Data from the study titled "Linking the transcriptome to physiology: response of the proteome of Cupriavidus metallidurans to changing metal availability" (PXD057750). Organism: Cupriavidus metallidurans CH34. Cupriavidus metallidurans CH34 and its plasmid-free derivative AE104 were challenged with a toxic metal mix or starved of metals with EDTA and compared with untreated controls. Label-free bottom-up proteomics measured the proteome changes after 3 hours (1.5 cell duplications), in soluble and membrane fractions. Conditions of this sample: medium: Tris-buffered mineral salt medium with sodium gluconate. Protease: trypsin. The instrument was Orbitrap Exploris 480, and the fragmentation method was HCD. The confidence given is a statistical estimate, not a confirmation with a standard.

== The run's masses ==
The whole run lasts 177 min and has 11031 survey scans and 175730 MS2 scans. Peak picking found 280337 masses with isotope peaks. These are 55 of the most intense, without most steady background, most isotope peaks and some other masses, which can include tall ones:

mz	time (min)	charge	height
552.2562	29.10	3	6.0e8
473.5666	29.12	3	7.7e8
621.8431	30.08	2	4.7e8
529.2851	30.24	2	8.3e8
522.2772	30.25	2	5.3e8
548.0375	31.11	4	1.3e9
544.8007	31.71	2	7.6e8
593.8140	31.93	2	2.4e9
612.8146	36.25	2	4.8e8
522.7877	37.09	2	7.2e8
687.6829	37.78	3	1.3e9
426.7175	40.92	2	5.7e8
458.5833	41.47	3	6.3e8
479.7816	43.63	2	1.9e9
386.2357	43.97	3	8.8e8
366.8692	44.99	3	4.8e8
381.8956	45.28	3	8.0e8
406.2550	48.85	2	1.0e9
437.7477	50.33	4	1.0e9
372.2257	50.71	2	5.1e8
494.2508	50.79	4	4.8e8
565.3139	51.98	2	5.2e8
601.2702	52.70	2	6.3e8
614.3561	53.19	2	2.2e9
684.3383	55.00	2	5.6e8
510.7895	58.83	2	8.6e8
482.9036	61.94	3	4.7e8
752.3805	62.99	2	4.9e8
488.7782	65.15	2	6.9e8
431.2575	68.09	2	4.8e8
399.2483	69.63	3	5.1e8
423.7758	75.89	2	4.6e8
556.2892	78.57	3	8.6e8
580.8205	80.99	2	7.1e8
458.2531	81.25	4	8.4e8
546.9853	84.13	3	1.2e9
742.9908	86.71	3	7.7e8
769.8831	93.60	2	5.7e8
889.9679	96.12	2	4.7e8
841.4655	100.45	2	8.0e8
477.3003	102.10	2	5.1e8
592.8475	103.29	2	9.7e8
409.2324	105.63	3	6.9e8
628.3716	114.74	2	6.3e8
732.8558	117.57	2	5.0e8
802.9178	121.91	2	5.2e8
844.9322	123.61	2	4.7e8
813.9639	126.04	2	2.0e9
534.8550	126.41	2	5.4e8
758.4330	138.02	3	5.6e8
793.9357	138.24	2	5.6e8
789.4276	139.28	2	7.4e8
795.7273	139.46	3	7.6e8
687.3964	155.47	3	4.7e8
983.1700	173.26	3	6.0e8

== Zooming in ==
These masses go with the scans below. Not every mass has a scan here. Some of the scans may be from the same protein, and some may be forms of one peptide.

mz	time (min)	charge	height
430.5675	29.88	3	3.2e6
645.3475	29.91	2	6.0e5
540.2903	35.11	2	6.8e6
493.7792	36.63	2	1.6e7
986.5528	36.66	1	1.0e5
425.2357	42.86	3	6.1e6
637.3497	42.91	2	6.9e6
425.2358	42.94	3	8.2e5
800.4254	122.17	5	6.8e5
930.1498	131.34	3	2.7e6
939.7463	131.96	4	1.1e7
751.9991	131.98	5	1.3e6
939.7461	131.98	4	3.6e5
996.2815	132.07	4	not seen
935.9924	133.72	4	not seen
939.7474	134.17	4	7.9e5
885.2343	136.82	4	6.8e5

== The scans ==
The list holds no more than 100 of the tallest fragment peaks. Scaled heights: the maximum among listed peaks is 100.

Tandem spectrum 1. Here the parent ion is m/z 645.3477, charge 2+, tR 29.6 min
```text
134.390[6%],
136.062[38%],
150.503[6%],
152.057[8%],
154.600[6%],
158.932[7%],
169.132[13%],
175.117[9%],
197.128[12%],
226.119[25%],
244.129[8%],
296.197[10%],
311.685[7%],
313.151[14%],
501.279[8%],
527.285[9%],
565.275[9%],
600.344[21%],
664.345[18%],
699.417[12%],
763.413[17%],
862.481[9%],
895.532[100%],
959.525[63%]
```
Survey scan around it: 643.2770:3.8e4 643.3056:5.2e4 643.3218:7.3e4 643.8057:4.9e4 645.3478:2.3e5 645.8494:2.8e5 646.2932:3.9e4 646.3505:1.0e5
Putative peptide: SDKPVVVVGSM(ox)R
Posterior probability: 0.99
Source protein: Periplasmic L-asparaginase II (ansB, Q1LN10)
Fragment ions: y(1) 175.117; VGS-H2O internal 226.119; VGS internal 244.129; PVV internal 296.197; b(3)-H2O 313.151; y(5)-CH4SO 501.279; b(5) 527.285; y(5) 565.275; y(6)-CH4SO 600.344; y(6) 664.345; y(7)-CH4SO 699.417; y(7) 763.413; y(8) 862.481; y(9)-CH4SO 895.532; y(9) 959.525

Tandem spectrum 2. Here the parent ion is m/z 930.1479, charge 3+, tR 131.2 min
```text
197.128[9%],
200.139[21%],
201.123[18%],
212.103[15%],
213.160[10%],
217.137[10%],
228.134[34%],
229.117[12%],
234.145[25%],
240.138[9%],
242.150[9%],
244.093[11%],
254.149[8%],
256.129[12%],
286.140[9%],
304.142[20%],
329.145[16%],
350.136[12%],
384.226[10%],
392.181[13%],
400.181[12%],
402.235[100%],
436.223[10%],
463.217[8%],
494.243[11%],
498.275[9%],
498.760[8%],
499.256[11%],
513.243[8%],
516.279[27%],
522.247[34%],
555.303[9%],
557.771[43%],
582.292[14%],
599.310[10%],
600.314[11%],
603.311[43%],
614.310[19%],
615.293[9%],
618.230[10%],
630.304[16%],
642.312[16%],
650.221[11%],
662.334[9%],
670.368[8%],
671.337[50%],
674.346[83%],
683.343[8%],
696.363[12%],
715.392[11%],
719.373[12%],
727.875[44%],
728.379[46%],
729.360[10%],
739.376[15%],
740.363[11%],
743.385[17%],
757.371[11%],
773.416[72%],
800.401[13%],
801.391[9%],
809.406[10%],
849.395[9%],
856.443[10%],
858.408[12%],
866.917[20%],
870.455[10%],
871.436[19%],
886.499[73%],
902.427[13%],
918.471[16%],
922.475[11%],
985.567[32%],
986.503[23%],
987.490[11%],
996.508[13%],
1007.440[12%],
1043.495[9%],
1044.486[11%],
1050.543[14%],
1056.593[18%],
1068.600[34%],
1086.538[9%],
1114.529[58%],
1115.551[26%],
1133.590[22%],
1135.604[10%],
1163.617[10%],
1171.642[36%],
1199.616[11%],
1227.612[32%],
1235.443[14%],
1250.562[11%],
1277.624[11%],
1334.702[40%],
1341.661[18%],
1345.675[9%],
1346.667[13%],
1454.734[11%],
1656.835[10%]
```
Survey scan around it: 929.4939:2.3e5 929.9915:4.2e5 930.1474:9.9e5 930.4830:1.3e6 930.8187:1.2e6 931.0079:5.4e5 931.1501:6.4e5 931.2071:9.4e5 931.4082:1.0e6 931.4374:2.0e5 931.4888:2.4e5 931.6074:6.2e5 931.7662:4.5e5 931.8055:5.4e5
Putative peptide: M(ox)RPGTALGADGALNLYDAVLVASNPASK
Posterior probability: 0.95
Source protein: Periplasmic L-asparaginase II (ansB, Q1LN10)
Fragment ions: LN-CO internal 200.139; NP internal 212.103; VL internal 213.160; LN internal 228.134; y(2) 234.145; ALG internal 242.150; GAD internal 244.093; PGT internal 256.129; DAV internal 286.140; b(2) 304.142; YDA internal 350.136; y(4)-H2O 384.226; LYD internal 392.181; y(4) 402.235; b(9)²⁺ 436.223; LYDA internal 463.217; y(5)-H2O 498.275; y(5)-NH3 499.256; b(11)-H2O²⁺ 513.243; y(5) 516.279; b(11)²⁺ 522.247; b(12)²⁺ 557.771; y(6) 603.311; b(13)²⁺ 614.310; b(6) 630.304; b(14)-H2O²⁺ 662.334; b(14)²⁺ 671.337; y(7) 674.346; y(14)-H2O²⁺ 715.392; b(15)-NH3²⁺ 719.373; b(15)²⁺ 727.875; b(15)²⁺ 13C 728.379; b(7) 743.385; y(8) 773.416; b(8) 800.401; b(16)²⁺ 809.406; b(17)-NH3²⁺ 858.408; b(17)²⁺ 866.917; b(9) 871.436; y(9) 886.499; b(18)²⁺ 902.427; b(10)-CH4SO 922.475; y(10) 985.567; y(20)-NH3²⁺ 986.503; b(11) 1043.495; y(11) 1056.593; a(12) 1086.538; b(12) 1114.529; b(13)-CH4SO 1163.617; y(12) 1171.642; a(13) 1199.616; b(13) 1227.612; y(13) 1334.702; b(14) 1341.661; b(15) 1454.734

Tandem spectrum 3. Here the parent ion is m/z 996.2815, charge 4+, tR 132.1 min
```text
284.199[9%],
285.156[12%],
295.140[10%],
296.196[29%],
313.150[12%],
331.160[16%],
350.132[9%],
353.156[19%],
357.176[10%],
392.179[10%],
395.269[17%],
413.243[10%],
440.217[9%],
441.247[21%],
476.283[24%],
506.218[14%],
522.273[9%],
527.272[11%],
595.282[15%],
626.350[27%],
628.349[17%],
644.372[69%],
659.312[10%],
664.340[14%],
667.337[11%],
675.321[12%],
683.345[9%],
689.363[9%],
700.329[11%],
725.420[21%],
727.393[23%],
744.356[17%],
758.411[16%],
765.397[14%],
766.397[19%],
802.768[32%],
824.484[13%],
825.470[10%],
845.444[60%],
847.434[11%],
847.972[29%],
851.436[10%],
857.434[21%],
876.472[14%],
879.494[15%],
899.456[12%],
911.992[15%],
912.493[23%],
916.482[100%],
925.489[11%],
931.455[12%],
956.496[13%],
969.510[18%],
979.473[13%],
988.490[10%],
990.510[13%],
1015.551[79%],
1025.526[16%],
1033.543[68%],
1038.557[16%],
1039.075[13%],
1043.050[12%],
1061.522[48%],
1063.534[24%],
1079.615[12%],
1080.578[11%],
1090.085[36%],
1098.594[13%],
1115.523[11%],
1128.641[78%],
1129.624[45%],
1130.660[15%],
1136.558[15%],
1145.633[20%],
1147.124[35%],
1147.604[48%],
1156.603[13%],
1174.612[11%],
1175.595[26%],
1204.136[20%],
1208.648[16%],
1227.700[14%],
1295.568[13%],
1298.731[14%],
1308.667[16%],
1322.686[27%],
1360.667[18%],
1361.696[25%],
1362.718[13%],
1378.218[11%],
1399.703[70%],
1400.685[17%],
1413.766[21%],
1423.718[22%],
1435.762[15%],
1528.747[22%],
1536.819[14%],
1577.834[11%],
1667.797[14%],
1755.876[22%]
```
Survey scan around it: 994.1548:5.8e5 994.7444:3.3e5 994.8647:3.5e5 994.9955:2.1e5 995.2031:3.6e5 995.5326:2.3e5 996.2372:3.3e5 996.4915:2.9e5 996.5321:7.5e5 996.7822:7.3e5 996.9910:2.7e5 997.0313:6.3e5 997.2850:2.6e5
Putative peptide: SDKPVVVVGSMRPGTALGADGALNLYDAVLVASNPASK(cam)GK
Posterior probability: 0.65
Could also be: SDKPVVVVGSMRPGTALGADGALNLYDAVLVASNPASKGK(cam) (prob. 0.05); something unlisted (prob. 0.30)
Source protein: Periplasmic L-asparaginase II (ansB, Q1LN10), if the peptide is right
Fragment ions (first sequence): AVL internal 284.199; PVV internal 296.196; b(3)-H2O 313.150; b(3) 331.160; YDA internal 350.132; LGAD internal 357.176; LYD internal 392.179; PASK(cam) internal 441.247; y(4) 476.283; b(5) 527.272; b(6) 626.350; b(12)²⁺ 628.349; y(6) 644.372; b(22)³⁺ 689.363; b(7) 725.420; y(7) 758.411; b(25)³⁺ 802.768; b(8) 824.484; y(8) 845.444; b(17)²⁺ 847.972; b(18)²⁺ 876.472; y(9)-NH3 899.456; b(19)²⁺ 911.992; b(19)²⁺ 13C 912.493; y(9) 916.482; b(20)²⁺ 969.510; y(10) 1015.551; b(22)²⁺ 1033.543; y(21)²⁺ 1080.578; b(23)²⁺ 1090.085; y(11) 1128.641; b(24)²⁺ 1147.124; y(12) 1227.700; y(13) 1298.731; b(28)²⁺ 1378.218; y(14) 1413.766

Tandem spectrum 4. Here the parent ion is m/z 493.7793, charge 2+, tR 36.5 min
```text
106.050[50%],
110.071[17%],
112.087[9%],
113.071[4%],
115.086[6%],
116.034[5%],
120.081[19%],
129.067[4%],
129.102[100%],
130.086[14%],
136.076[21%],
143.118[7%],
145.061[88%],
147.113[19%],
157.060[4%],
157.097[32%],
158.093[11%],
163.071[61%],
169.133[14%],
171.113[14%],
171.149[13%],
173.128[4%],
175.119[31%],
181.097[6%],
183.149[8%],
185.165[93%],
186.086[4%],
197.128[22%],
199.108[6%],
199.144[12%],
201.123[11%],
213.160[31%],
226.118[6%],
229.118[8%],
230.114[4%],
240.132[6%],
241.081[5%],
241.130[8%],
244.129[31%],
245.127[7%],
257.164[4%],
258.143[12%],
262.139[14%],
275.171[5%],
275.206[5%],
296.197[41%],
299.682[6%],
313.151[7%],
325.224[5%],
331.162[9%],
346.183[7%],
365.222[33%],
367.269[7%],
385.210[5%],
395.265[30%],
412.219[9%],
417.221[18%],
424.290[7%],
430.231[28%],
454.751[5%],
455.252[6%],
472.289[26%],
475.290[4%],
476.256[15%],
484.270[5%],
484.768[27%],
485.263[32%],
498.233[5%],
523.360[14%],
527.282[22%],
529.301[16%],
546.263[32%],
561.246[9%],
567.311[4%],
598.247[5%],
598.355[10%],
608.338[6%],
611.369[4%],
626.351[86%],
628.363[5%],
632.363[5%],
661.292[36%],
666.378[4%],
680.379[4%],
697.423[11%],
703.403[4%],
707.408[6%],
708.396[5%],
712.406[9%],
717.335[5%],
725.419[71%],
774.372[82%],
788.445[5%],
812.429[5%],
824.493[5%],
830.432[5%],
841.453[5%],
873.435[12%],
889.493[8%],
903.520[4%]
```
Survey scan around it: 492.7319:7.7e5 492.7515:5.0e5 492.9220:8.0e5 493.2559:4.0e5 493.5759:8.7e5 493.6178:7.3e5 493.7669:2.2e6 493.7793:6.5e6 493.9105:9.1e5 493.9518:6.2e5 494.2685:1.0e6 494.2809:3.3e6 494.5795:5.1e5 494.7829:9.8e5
Putative peptide: SDKPVVVVGS
Posterior probability: 0.98
Source protein: Periplasmic L-asparaginase II (ansB, Q1LN10)
Fragment ions: y(1) 106.050; y(2)-H2O 145.061; y(2) 163.071; y(3)-H2O 244.129; y(3) 262.139; PVV internal 296.197; b(3)-H2O 313.151; KPV internal 325.224; b(3) 331.162; PVVV internal 395.265; KPVV internal 424.290; prec-NH3²⁺ 485.263; b(5) 527.282; a(6) 598.355; b(6)-H2O 608.338; b(6) 626.351; a(7) 697.423; b(7)-H2O 707.408; b(7)-NH3 708.396; b(7) 725.419; b(8) 824.493

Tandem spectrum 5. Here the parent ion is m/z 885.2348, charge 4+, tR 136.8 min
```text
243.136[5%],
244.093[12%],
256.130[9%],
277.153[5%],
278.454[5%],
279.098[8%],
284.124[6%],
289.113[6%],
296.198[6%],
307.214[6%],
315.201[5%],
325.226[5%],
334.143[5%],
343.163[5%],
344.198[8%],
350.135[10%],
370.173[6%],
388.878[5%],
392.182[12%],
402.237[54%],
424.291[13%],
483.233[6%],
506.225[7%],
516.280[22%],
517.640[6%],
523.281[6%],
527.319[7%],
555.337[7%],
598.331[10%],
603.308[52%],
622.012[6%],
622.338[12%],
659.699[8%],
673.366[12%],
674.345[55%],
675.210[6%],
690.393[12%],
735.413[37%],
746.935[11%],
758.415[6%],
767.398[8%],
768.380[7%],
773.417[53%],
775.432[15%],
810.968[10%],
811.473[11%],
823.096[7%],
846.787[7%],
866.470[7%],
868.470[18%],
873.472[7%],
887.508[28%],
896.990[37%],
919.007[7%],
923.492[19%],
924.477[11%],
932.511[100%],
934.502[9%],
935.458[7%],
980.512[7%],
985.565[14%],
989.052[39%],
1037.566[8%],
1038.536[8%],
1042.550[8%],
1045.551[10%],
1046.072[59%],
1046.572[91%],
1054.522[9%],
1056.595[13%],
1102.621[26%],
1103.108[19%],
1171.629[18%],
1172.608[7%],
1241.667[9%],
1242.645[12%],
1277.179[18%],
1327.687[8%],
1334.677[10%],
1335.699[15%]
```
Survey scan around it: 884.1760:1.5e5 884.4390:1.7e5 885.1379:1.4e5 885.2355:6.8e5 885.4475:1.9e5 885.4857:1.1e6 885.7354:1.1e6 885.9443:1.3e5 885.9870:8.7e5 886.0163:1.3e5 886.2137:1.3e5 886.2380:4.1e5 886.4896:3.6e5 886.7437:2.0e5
Compared with scan 2, this peptide measures about 749.49 Da heavier. Recurring here: scan 2's y(5), y(6), y(7), y(8), y(10), y(11), y(12) and y(13). Moved by the same mass, divided by the ion's charge: that scan's b(9)²⁺ to 810.968 (b(17)²⁺ here), b(11)²⁺ to 896.990 (b(19)²⁺ here), b(12)²⁺ to 932.511 (b(20)²⁺ here), b(13)²⁺ to 989.052 (b(21)²⁺ here), b(14)²⁺ to 1046.072 (b(22)²⁺ here).
Putative peptide: KPVVVVGSMRPGTALGADGALNLYDAVLVASNPASK
Posterior probability: 0.99
Source protein: Periplasmic L-asparaginase II (ansB, Q1LN10)
Fragment ions: GAD internal 244.093; PGT internal 256.130; LY internal 277.153; YD internal 279.098; PVV internal 296.198; b(3)-H2O 307.214; b(3) 325.226; YDA internal 350.135; ASNP internal 370.173; LYD internal 392.182; y(4) 402.237; b(4) 424.291; NLYD internal 506.225; y(5) 516.280; b(10)²⁺ 527.319; b(19)³⁺ 598.331; y(6) 603.308; b(20)³⁺ 622.012; b(21)³⁺ 659.699; y(7) 674.345; b(14)²⁺ 690.393; b(23)³⁺ 735.413; b(15)²⁺ 746.935; y(8) 773.417; b(17)²⁺ 810.968; b(17)²⁺ 13C 811.473; b(18)²⁺ 868.470; y(17)²⁺ 873.472; b(19)²⁺ 896.990; b(20)-H2O²⁺ 923.492; b(20)²⁺ 932.511; y(10) 985.565; b(21)²⁺ 989.052; b(22)-NH3²⁺ 1037.566; b(22)²⁺ 1046.072; b(22)²⁺ 13C 1046.572; y(11) 1056.595; b(23)²⁺ 1102.621; y(12) 1171.629; b(25)²⁺ 1241.667; b(26)²⁺ 1277.179; y(13) 1334.677

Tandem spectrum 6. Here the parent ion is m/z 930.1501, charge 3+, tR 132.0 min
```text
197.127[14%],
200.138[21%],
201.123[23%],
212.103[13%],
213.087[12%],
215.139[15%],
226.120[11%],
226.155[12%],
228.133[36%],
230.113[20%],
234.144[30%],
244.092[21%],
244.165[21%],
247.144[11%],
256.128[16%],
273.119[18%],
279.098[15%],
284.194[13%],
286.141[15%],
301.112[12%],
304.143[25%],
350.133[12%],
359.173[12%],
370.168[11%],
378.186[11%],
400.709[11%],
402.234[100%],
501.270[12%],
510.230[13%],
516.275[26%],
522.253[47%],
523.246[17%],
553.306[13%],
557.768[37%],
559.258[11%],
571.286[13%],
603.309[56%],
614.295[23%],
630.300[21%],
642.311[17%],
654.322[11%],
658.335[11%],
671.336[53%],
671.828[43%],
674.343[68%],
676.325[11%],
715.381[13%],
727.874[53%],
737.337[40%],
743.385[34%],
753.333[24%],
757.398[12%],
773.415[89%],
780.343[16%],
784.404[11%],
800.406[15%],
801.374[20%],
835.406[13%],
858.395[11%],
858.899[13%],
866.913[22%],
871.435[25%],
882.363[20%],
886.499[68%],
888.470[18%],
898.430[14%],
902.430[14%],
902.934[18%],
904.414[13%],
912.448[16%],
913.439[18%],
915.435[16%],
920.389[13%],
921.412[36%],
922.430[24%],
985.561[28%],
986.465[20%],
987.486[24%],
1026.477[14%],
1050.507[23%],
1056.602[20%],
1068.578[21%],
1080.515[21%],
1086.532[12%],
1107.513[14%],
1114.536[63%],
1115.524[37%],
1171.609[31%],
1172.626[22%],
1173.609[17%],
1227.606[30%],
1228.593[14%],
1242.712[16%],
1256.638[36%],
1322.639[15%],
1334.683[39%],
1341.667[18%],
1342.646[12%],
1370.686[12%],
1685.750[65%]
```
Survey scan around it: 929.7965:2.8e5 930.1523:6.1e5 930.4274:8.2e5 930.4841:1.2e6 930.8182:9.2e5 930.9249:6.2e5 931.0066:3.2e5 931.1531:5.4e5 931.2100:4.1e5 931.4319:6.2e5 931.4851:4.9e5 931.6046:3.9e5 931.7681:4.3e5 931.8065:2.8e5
Same precursor as scan 2. Shared peaks include scan 2's y(5), y(6), y(7), y(8), y(9), y(10), y(11) and y(13).
Putative peptide: M(ox)RPGTALGADGALNLYDAVLVASNPASK
Posterior probability: 0.95
Source protein: Periplasmic L-asparaginase II (ansB, Q1LN10)
Fragment ions: LN-CO internal 200.138; NP internal 212.103; LN internal 228.133; GTA internal 230.113; y(2) 234.144; GAD internal 244.092; PGT internal 256.128; ASN internal 273.119; YD internal 279.098; AVL internal 284.194; DAV internal 286.141; GADG internal 301.112; b(2) 304.143; YDA internal 350.133; b(8)²⁺ 400.709; y(4) 402.234; y(5) 516.275; b(11)²⁺ 522.253; b(12)²⁺ 557.768; b(5) 559.258; y(6) 603.309; b(6) 630.300; b(14)²⁺ 671.336; y(7) 674.343; y(14)-H2O²⁺ 715.381; b(15)²⁺ 727.874; b(7) 743.385; y(8) 773.415; b(8) 800.406; b(17)-NH3²⁺ 858.395; b(17)-NH3²⁺ 13C 858.899; b(17)²⁺ 866.913; b(9) 871.435; y(9) 886.499; b(18)²⁺ 902.430; b(18)²⁺ 13C 902.934; y(10) 985.561; b(10) 986.465; b(11)-NH3 1026.477; y(11) 1056.602; a(12) 1086.532; b(12) 1114.536; y(12) 1171.609; b(13) 1227.606; y(13) 1334.683; b(14) 1341.667

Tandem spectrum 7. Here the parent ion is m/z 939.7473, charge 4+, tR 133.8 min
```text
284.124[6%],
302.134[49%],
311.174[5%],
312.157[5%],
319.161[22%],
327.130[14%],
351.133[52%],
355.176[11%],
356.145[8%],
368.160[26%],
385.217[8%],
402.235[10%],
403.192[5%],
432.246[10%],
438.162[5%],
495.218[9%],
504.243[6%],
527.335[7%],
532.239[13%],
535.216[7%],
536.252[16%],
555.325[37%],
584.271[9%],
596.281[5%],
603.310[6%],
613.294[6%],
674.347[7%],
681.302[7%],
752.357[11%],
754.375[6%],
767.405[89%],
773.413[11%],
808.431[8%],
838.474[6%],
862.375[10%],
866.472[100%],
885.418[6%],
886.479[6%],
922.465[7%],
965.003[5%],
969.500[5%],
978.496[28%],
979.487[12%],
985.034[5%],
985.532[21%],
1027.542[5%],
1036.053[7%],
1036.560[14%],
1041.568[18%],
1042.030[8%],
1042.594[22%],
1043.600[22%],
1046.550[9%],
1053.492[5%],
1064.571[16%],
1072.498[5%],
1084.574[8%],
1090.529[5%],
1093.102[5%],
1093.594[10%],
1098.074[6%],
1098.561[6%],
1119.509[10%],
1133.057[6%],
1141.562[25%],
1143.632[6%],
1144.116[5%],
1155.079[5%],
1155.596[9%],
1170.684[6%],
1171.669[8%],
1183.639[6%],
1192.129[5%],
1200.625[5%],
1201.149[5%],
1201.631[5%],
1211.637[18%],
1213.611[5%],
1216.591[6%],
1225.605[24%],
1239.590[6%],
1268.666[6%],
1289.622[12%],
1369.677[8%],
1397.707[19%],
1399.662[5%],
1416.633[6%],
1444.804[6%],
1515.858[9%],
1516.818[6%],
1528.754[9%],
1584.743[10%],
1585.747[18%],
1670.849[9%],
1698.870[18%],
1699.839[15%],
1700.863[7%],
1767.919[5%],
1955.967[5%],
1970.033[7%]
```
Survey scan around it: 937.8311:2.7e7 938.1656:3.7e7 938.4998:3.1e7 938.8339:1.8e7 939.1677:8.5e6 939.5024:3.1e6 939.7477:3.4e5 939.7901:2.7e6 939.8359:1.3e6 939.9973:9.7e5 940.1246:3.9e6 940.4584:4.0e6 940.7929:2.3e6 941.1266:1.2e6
Relative to scan 6, this peptide measures about 967.53 Da heavier. Recurring here: that scan's y(4), y(6), y(7) and y(8). Shifted by that mass, divided by the ion's charge: that scan's b(8) to 1767.919 (b(18) here), b(14)²⁺ to 1155.079 (b(24)²⁺ here), b(15)²⁺ to 1211.637 (b(25)²⁺ here).
Putative peptide: SDKPVVVVGSM(ox)RPGTALGADGALNLYDAVLVASNPASK
Posterior probability: 0.60
Could also be: something unlisted (prob. 0.40)
Source protein: Periplasmic L-asparaginase II (ansB, Q1LN10), if the peptide is right
Fragment ions: y(4) 402.235; b(9)-H2O²⁺ 432.246; y(6) 603.310; y(7) 674.347; y(8) 773.413; b(23)²⁺ 1098.074; b(11)-NH3 1098.561; b(24)²⁺ 1155.079; b(25)²⁺ 1211.637; b(18) 1767.919

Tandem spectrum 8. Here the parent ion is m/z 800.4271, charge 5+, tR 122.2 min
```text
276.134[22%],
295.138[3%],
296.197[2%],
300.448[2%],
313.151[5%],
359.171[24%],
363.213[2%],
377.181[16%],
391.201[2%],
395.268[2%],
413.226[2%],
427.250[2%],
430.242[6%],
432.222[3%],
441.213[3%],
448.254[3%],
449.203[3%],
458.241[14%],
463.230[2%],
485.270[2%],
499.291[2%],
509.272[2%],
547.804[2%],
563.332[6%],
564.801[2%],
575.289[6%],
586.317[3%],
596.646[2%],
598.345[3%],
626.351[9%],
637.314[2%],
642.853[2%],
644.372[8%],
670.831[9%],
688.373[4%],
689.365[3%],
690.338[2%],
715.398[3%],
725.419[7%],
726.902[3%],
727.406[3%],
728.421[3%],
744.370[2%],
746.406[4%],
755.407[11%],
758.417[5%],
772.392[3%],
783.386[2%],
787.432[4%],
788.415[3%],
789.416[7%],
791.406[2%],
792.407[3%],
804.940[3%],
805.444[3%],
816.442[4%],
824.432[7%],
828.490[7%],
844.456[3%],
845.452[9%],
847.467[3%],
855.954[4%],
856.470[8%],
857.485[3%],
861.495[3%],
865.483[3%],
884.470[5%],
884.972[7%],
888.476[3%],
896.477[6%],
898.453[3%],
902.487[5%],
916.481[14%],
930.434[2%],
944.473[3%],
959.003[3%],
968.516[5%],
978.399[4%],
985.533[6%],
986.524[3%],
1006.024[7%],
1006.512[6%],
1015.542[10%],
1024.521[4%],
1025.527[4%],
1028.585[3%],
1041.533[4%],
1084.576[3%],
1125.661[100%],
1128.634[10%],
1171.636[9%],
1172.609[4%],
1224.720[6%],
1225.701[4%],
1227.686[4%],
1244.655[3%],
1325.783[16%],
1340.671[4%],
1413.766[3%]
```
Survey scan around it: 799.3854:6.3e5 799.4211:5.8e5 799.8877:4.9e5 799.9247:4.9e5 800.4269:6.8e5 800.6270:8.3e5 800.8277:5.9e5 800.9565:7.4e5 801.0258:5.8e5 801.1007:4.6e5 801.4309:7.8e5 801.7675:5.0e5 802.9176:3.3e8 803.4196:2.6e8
Putative peptide: SDKPVVVVGSM(ox)RPGTALGADGALNLYDAVLVASNPASK(cam)GK
Posterior probability: 0.25
Could also be: SDKPVVVVGSMRP(ox)GTALGADGALNLYDAVLVASNPASK(cam)GK (prob. 0.10); something unlisted (prob. 0.65)
Source protein: Periplasmic L-asparaginase II (ansB, Q1LN10), if the peptide is right
Fragment ions (first sequence): PVV internal 296.197; b(3)-H2O 313.151; b(7)²⁺ 363.213; YDAV internal 449.203; b(5)-H2O 509.272; b(6) 626.351; y(6) 644.372; b(7) 725.419; y(7) 758.417; y(8) 845.452; b(17)²⁺ 855.954; b(18)²⁺ 884.470; b(18)²⁺ 13C 884.972; y(17)²⁺ 902.487; y(9) 916.481; b(20)-H2O²⁺ 968.516; y(19)-H2O²⁺ 985.533; b(21)²⁺ 1006.024; y(10) 1015.542; b(22)²⁺ 1041.533; y(11) 1128.634; y(12) 1227.686; y(14) 1413.766

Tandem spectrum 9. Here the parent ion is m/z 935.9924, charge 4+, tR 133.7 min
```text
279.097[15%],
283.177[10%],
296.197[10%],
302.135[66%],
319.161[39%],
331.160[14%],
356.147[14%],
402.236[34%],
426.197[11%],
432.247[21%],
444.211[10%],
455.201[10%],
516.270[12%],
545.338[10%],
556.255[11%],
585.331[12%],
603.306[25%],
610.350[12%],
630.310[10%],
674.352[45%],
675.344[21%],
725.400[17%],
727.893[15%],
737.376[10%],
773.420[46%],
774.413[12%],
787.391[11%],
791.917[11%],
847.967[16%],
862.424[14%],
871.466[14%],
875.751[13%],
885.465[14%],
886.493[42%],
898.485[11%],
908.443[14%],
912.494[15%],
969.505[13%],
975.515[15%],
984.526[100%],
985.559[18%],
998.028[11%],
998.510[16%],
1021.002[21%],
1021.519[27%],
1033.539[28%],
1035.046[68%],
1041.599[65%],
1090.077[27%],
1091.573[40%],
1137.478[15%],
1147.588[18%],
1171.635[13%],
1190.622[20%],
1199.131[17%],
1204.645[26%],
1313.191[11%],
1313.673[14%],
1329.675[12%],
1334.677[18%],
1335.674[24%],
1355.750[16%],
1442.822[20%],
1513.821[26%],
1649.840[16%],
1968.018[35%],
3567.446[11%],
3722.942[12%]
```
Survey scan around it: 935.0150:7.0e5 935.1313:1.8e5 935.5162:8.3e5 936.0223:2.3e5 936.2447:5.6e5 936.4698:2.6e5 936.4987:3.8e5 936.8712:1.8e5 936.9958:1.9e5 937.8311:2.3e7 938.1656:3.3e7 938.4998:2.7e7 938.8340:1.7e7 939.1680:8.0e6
Putative peptide: SDKPVVVVGSMRPGTALGADGALN(deam)LYDAVLVASNPASK
Posterior probability: 0.40
Could also be: something unlisted (prob. 0.60)
Source protein: Periplasmic L-asparaginase II (ansB, Q1LN10), if the peptide is right
Fragment ions: PVV internal 296.197; b(3) 331.160; y(4) 402.236; b(9)-H2O²⁺ 432.247; y(5) 516.270; y(6) 603.306; y(7) 674.352; y(8) 773.420; b(17)²⁺ 847.967; y(9) 886.493; b(20)²⁺ 969.505; y(10) 985.559; b(21)²⁺ 998.028; b(22)²⁺ 1033.539; b(23)²⁺ 1090.077; b(24)²⁺ 1147.588; y(12) 1171.635; y(27)-NH3²⁺ 1313.191; y(13) 1334.677; y(13) 13C 1335.674

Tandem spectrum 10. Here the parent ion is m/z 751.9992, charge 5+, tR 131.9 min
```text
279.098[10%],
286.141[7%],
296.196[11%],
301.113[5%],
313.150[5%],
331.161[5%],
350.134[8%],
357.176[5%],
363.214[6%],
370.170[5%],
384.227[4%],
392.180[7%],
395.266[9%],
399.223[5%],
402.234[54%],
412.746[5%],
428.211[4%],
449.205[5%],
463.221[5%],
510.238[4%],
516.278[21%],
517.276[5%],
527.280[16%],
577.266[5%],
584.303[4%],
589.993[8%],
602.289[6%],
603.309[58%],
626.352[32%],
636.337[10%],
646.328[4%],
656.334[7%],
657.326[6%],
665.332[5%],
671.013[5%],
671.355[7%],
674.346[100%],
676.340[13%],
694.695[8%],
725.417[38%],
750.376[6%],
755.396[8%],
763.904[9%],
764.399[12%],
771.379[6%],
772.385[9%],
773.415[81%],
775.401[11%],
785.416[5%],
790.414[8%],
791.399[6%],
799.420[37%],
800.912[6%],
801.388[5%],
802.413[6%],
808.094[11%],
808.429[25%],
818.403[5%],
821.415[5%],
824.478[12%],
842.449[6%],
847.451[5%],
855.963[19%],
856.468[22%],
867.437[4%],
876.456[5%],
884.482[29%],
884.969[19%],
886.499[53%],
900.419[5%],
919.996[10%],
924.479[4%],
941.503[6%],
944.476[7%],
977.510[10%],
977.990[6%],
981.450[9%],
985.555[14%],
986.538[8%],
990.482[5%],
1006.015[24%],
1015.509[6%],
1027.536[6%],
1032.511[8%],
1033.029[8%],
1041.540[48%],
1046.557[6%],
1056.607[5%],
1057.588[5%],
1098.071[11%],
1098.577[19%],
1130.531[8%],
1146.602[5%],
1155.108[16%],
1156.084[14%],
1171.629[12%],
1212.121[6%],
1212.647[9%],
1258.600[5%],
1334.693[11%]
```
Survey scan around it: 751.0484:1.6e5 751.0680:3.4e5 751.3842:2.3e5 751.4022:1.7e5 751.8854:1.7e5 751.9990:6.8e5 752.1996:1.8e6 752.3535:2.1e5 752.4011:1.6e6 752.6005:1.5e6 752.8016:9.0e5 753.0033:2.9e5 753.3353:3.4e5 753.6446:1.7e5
Compared with scan 6, the neutral mass is about 967.53 Da heavier. Shared peaks include that scan's y(6), y(7), y(8), y(9), y(10), y(11), y(12) and y(13). Shifted by that mass, divided by the ion's charge: scan 6's b(8)²⁺ to 884.482 (b(18)²⁺ here), b(11)²⁺ to 1006.015 (b(21)²⁺ here), b(12)²⁺ to 1041.540 (b(22)²⁺ here), b(14)²⁺ to 1155.108 (b(24)²⁺ here).
Putative peptide: SDKPVVVVGSM(ox)RPGTALGADGALNLYDAVLVASNPASK
Posterior probability: 0.99
Source protein: Periplasmic L-asparaginase II (ansB, Q1LN10)
Fragment ions: YD internal 279.098; DAV internal 286.141; PVV internal 296.196; GADG internal 301.113; b(3)-H2O 313.150; b(3) 331.161; YDA internal 350.134; LGAD internal 357.176; b(7)²⁺ 363.214; ASNP internal 370.170; y(4)-H2O 384.227; LYD internal 392.180; PVVV internal 395.266; DAVL internal 399.223; y(4) 402.234; b(8)²⁺ 412.746; b(4) 428.211; YDAV internal 449.205; LYDA internal 463.221; y(5) 516.278; b(5) 527.280; b(18)³⁺ 589.993; y(6) 603.309; b(6) 626.352; b(12)²⁺ 636.337; y(7)-H2O 656.334; y(7)-NH3 657.326; b(21)³⁺ 671.013; y(7) 674.346; b(22)³⁺ 694.695; b(7) 725.417; y(8)-H2O 755.396; b(15)²⁺ 763.904; b(15)²⁺ 13C 764.399; y(8) 773.415; b(16)-H2O²⁺ 790.414; b(16)²⁺ 799.420; b(25)³⁺ 808.094; b(25)³⁺ 13C 808.429; b(8) 824.478; b(17)-NH3²⁺ 847.451; b(17)²⁺ 855.963; b(17)²⁺ 13C 856.468; b(18)²⁺ 884.482; y(9) 886.499; b(19)²⁺ 919.996; b(28)³⁺ 924.479; b(20)²⁺ 977.510; y(10) 985.555; b(21)²⁺ 1006.015; b(22)-NH3²⁺ 1033.029; b(22)²⁺ 1041.540; y(11) 1056.607; b(23)²⁺ 1098.071; b(23)²⁺ 13C 1098.577; b(24)-NH3²⁺ 1146.602; b(24)²⁺ 1155.108; y(12) 1171.629; y(13) 1334.693

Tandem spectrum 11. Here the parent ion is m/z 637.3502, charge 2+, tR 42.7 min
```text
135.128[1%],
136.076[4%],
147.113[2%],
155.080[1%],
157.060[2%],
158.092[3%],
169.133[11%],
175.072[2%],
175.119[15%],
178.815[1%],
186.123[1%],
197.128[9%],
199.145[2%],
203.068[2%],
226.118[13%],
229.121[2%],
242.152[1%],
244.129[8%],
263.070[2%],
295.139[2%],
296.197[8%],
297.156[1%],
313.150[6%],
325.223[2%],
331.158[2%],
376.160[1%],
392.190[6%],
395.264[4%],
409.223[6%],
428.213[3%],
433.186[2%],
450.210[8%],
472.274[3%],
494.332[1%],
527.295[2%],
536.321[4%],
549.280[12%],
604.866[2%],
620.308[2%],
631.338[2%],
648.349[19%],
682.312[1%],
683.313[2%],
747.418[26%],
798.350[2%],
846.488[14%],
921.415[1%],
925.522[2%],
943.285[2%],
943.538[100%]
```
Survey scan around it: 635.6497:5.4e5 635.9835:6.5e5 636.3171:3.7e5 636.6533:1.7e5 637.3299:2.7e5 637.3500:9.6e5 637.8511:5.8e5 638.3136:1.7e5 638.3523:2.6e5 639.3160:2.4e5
Compared with scan 1, this peptide measures about 16.00 Da lighter. Shared peaks include scan 1's y(1). Moved by the same mass: that scan's y(5) to 549.280, y(6) to 648.349, y(7) to 747.418, y(8) to 846.488, y(9) to 943.538.
Putative peptide: SDKPVVVVGSMR
Posterior probability: 0.99
Source protein: Periplasmic L-asparaginase II (ansB, Q1LN10)
Fragment ions: y(1)-NH3 158.092; PV-CO internal 169.133; a(2) 175.072; y(1) 175.119; PV internal 197.128; VV internal 199.145; b(2) 203.068; DK internal 244.129; PVV internal 296.197; b(3)-H2O 313.150; KPV internal 325.223; b(3) 331.158; y(3)-NH3 376.160; PVVV internal 395.264; b(4) 428.213; y(4)-NH3 433.186; y(4) 450.210; y(9)²⁺ 472.274; PVVVV internal 494.332; y(10)²⁺ 536.321; y(5) 549.280; y(6) 648.349; y(7) 747.418; y(8) 846.488; y(9)-H2O 925.522; y(9) 943.538

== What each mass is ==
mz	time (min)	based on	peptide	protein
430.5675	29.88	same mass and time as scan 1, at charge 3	SDKPVVVVGSM(ox)R	ansB
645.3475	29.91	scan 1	SDKPVVVVGSM(ox)R	ansB
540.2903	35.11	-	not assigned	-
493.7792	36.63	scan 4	SDKPVVVVGS	ansB
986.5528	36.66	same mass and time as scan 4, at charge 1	SDKPVVVVGS	ansB
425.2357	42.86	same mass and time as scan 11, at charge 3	SDKPVVVVGSMR	ansB
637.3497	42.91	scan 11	SDKPVVVVGSMR	ansB
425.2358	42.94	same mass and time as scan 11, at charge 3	SDKPVVVVGSMR	ansB
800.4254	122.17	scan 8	SDKPVVVVGSM(ox)RPGTALGADGALNLYDAVLVASNPASK(cam)GK (only a guess)	ansB, if the peptide is right
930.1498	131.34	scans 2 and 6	M(ox)RPGTALGADGALNLYDAVLVASNPASK	ansB
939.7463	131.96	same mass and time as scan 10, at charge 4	SDKPVVVVGSM(ox)RPGTALGADGALNLYDAVLVASNPASK	ansB
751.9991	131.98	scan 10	SDKPVVVVGSM(ox)RPGTALGADGALNLYDAVLVASNPASK	ansB
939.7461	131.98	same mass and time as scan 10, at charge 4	SDKPVVVVGSM(ox)RPGTALGADGALNLYDAVLVASNPASK	ansB
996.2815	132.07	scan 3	SDKPVVVVGSMRPGTALGADGALNLYDAVLVASNPASK(cam)GK (uncertain)	ansB, if the peptide is right
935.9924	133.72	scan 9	SDKPVVVVGSMRPGTALGADGALN(deam)LYDAVLVASNPASK (only a guess)	ansB, if the peptide is right
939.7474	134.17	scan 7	SDKPVVVVGSM(ox)RPGTALGADGALNLYDAVLVASNPASK (uncertain)	ansB, if the peptide is right
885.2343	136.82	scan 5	KPVVVVGSMRPGTALGADGALNLYDAVLVASNPASK	ansB

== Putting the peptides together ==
- Scans 1, 2, 4, 5, 6, 10 and 11: 5 peptides of Periplasmic L-asparaginase II (ansB, Q1LN10). These scans cover residues 155-192 of its 375 residues. Scans 3, 7, 8 and 9 may belong here too.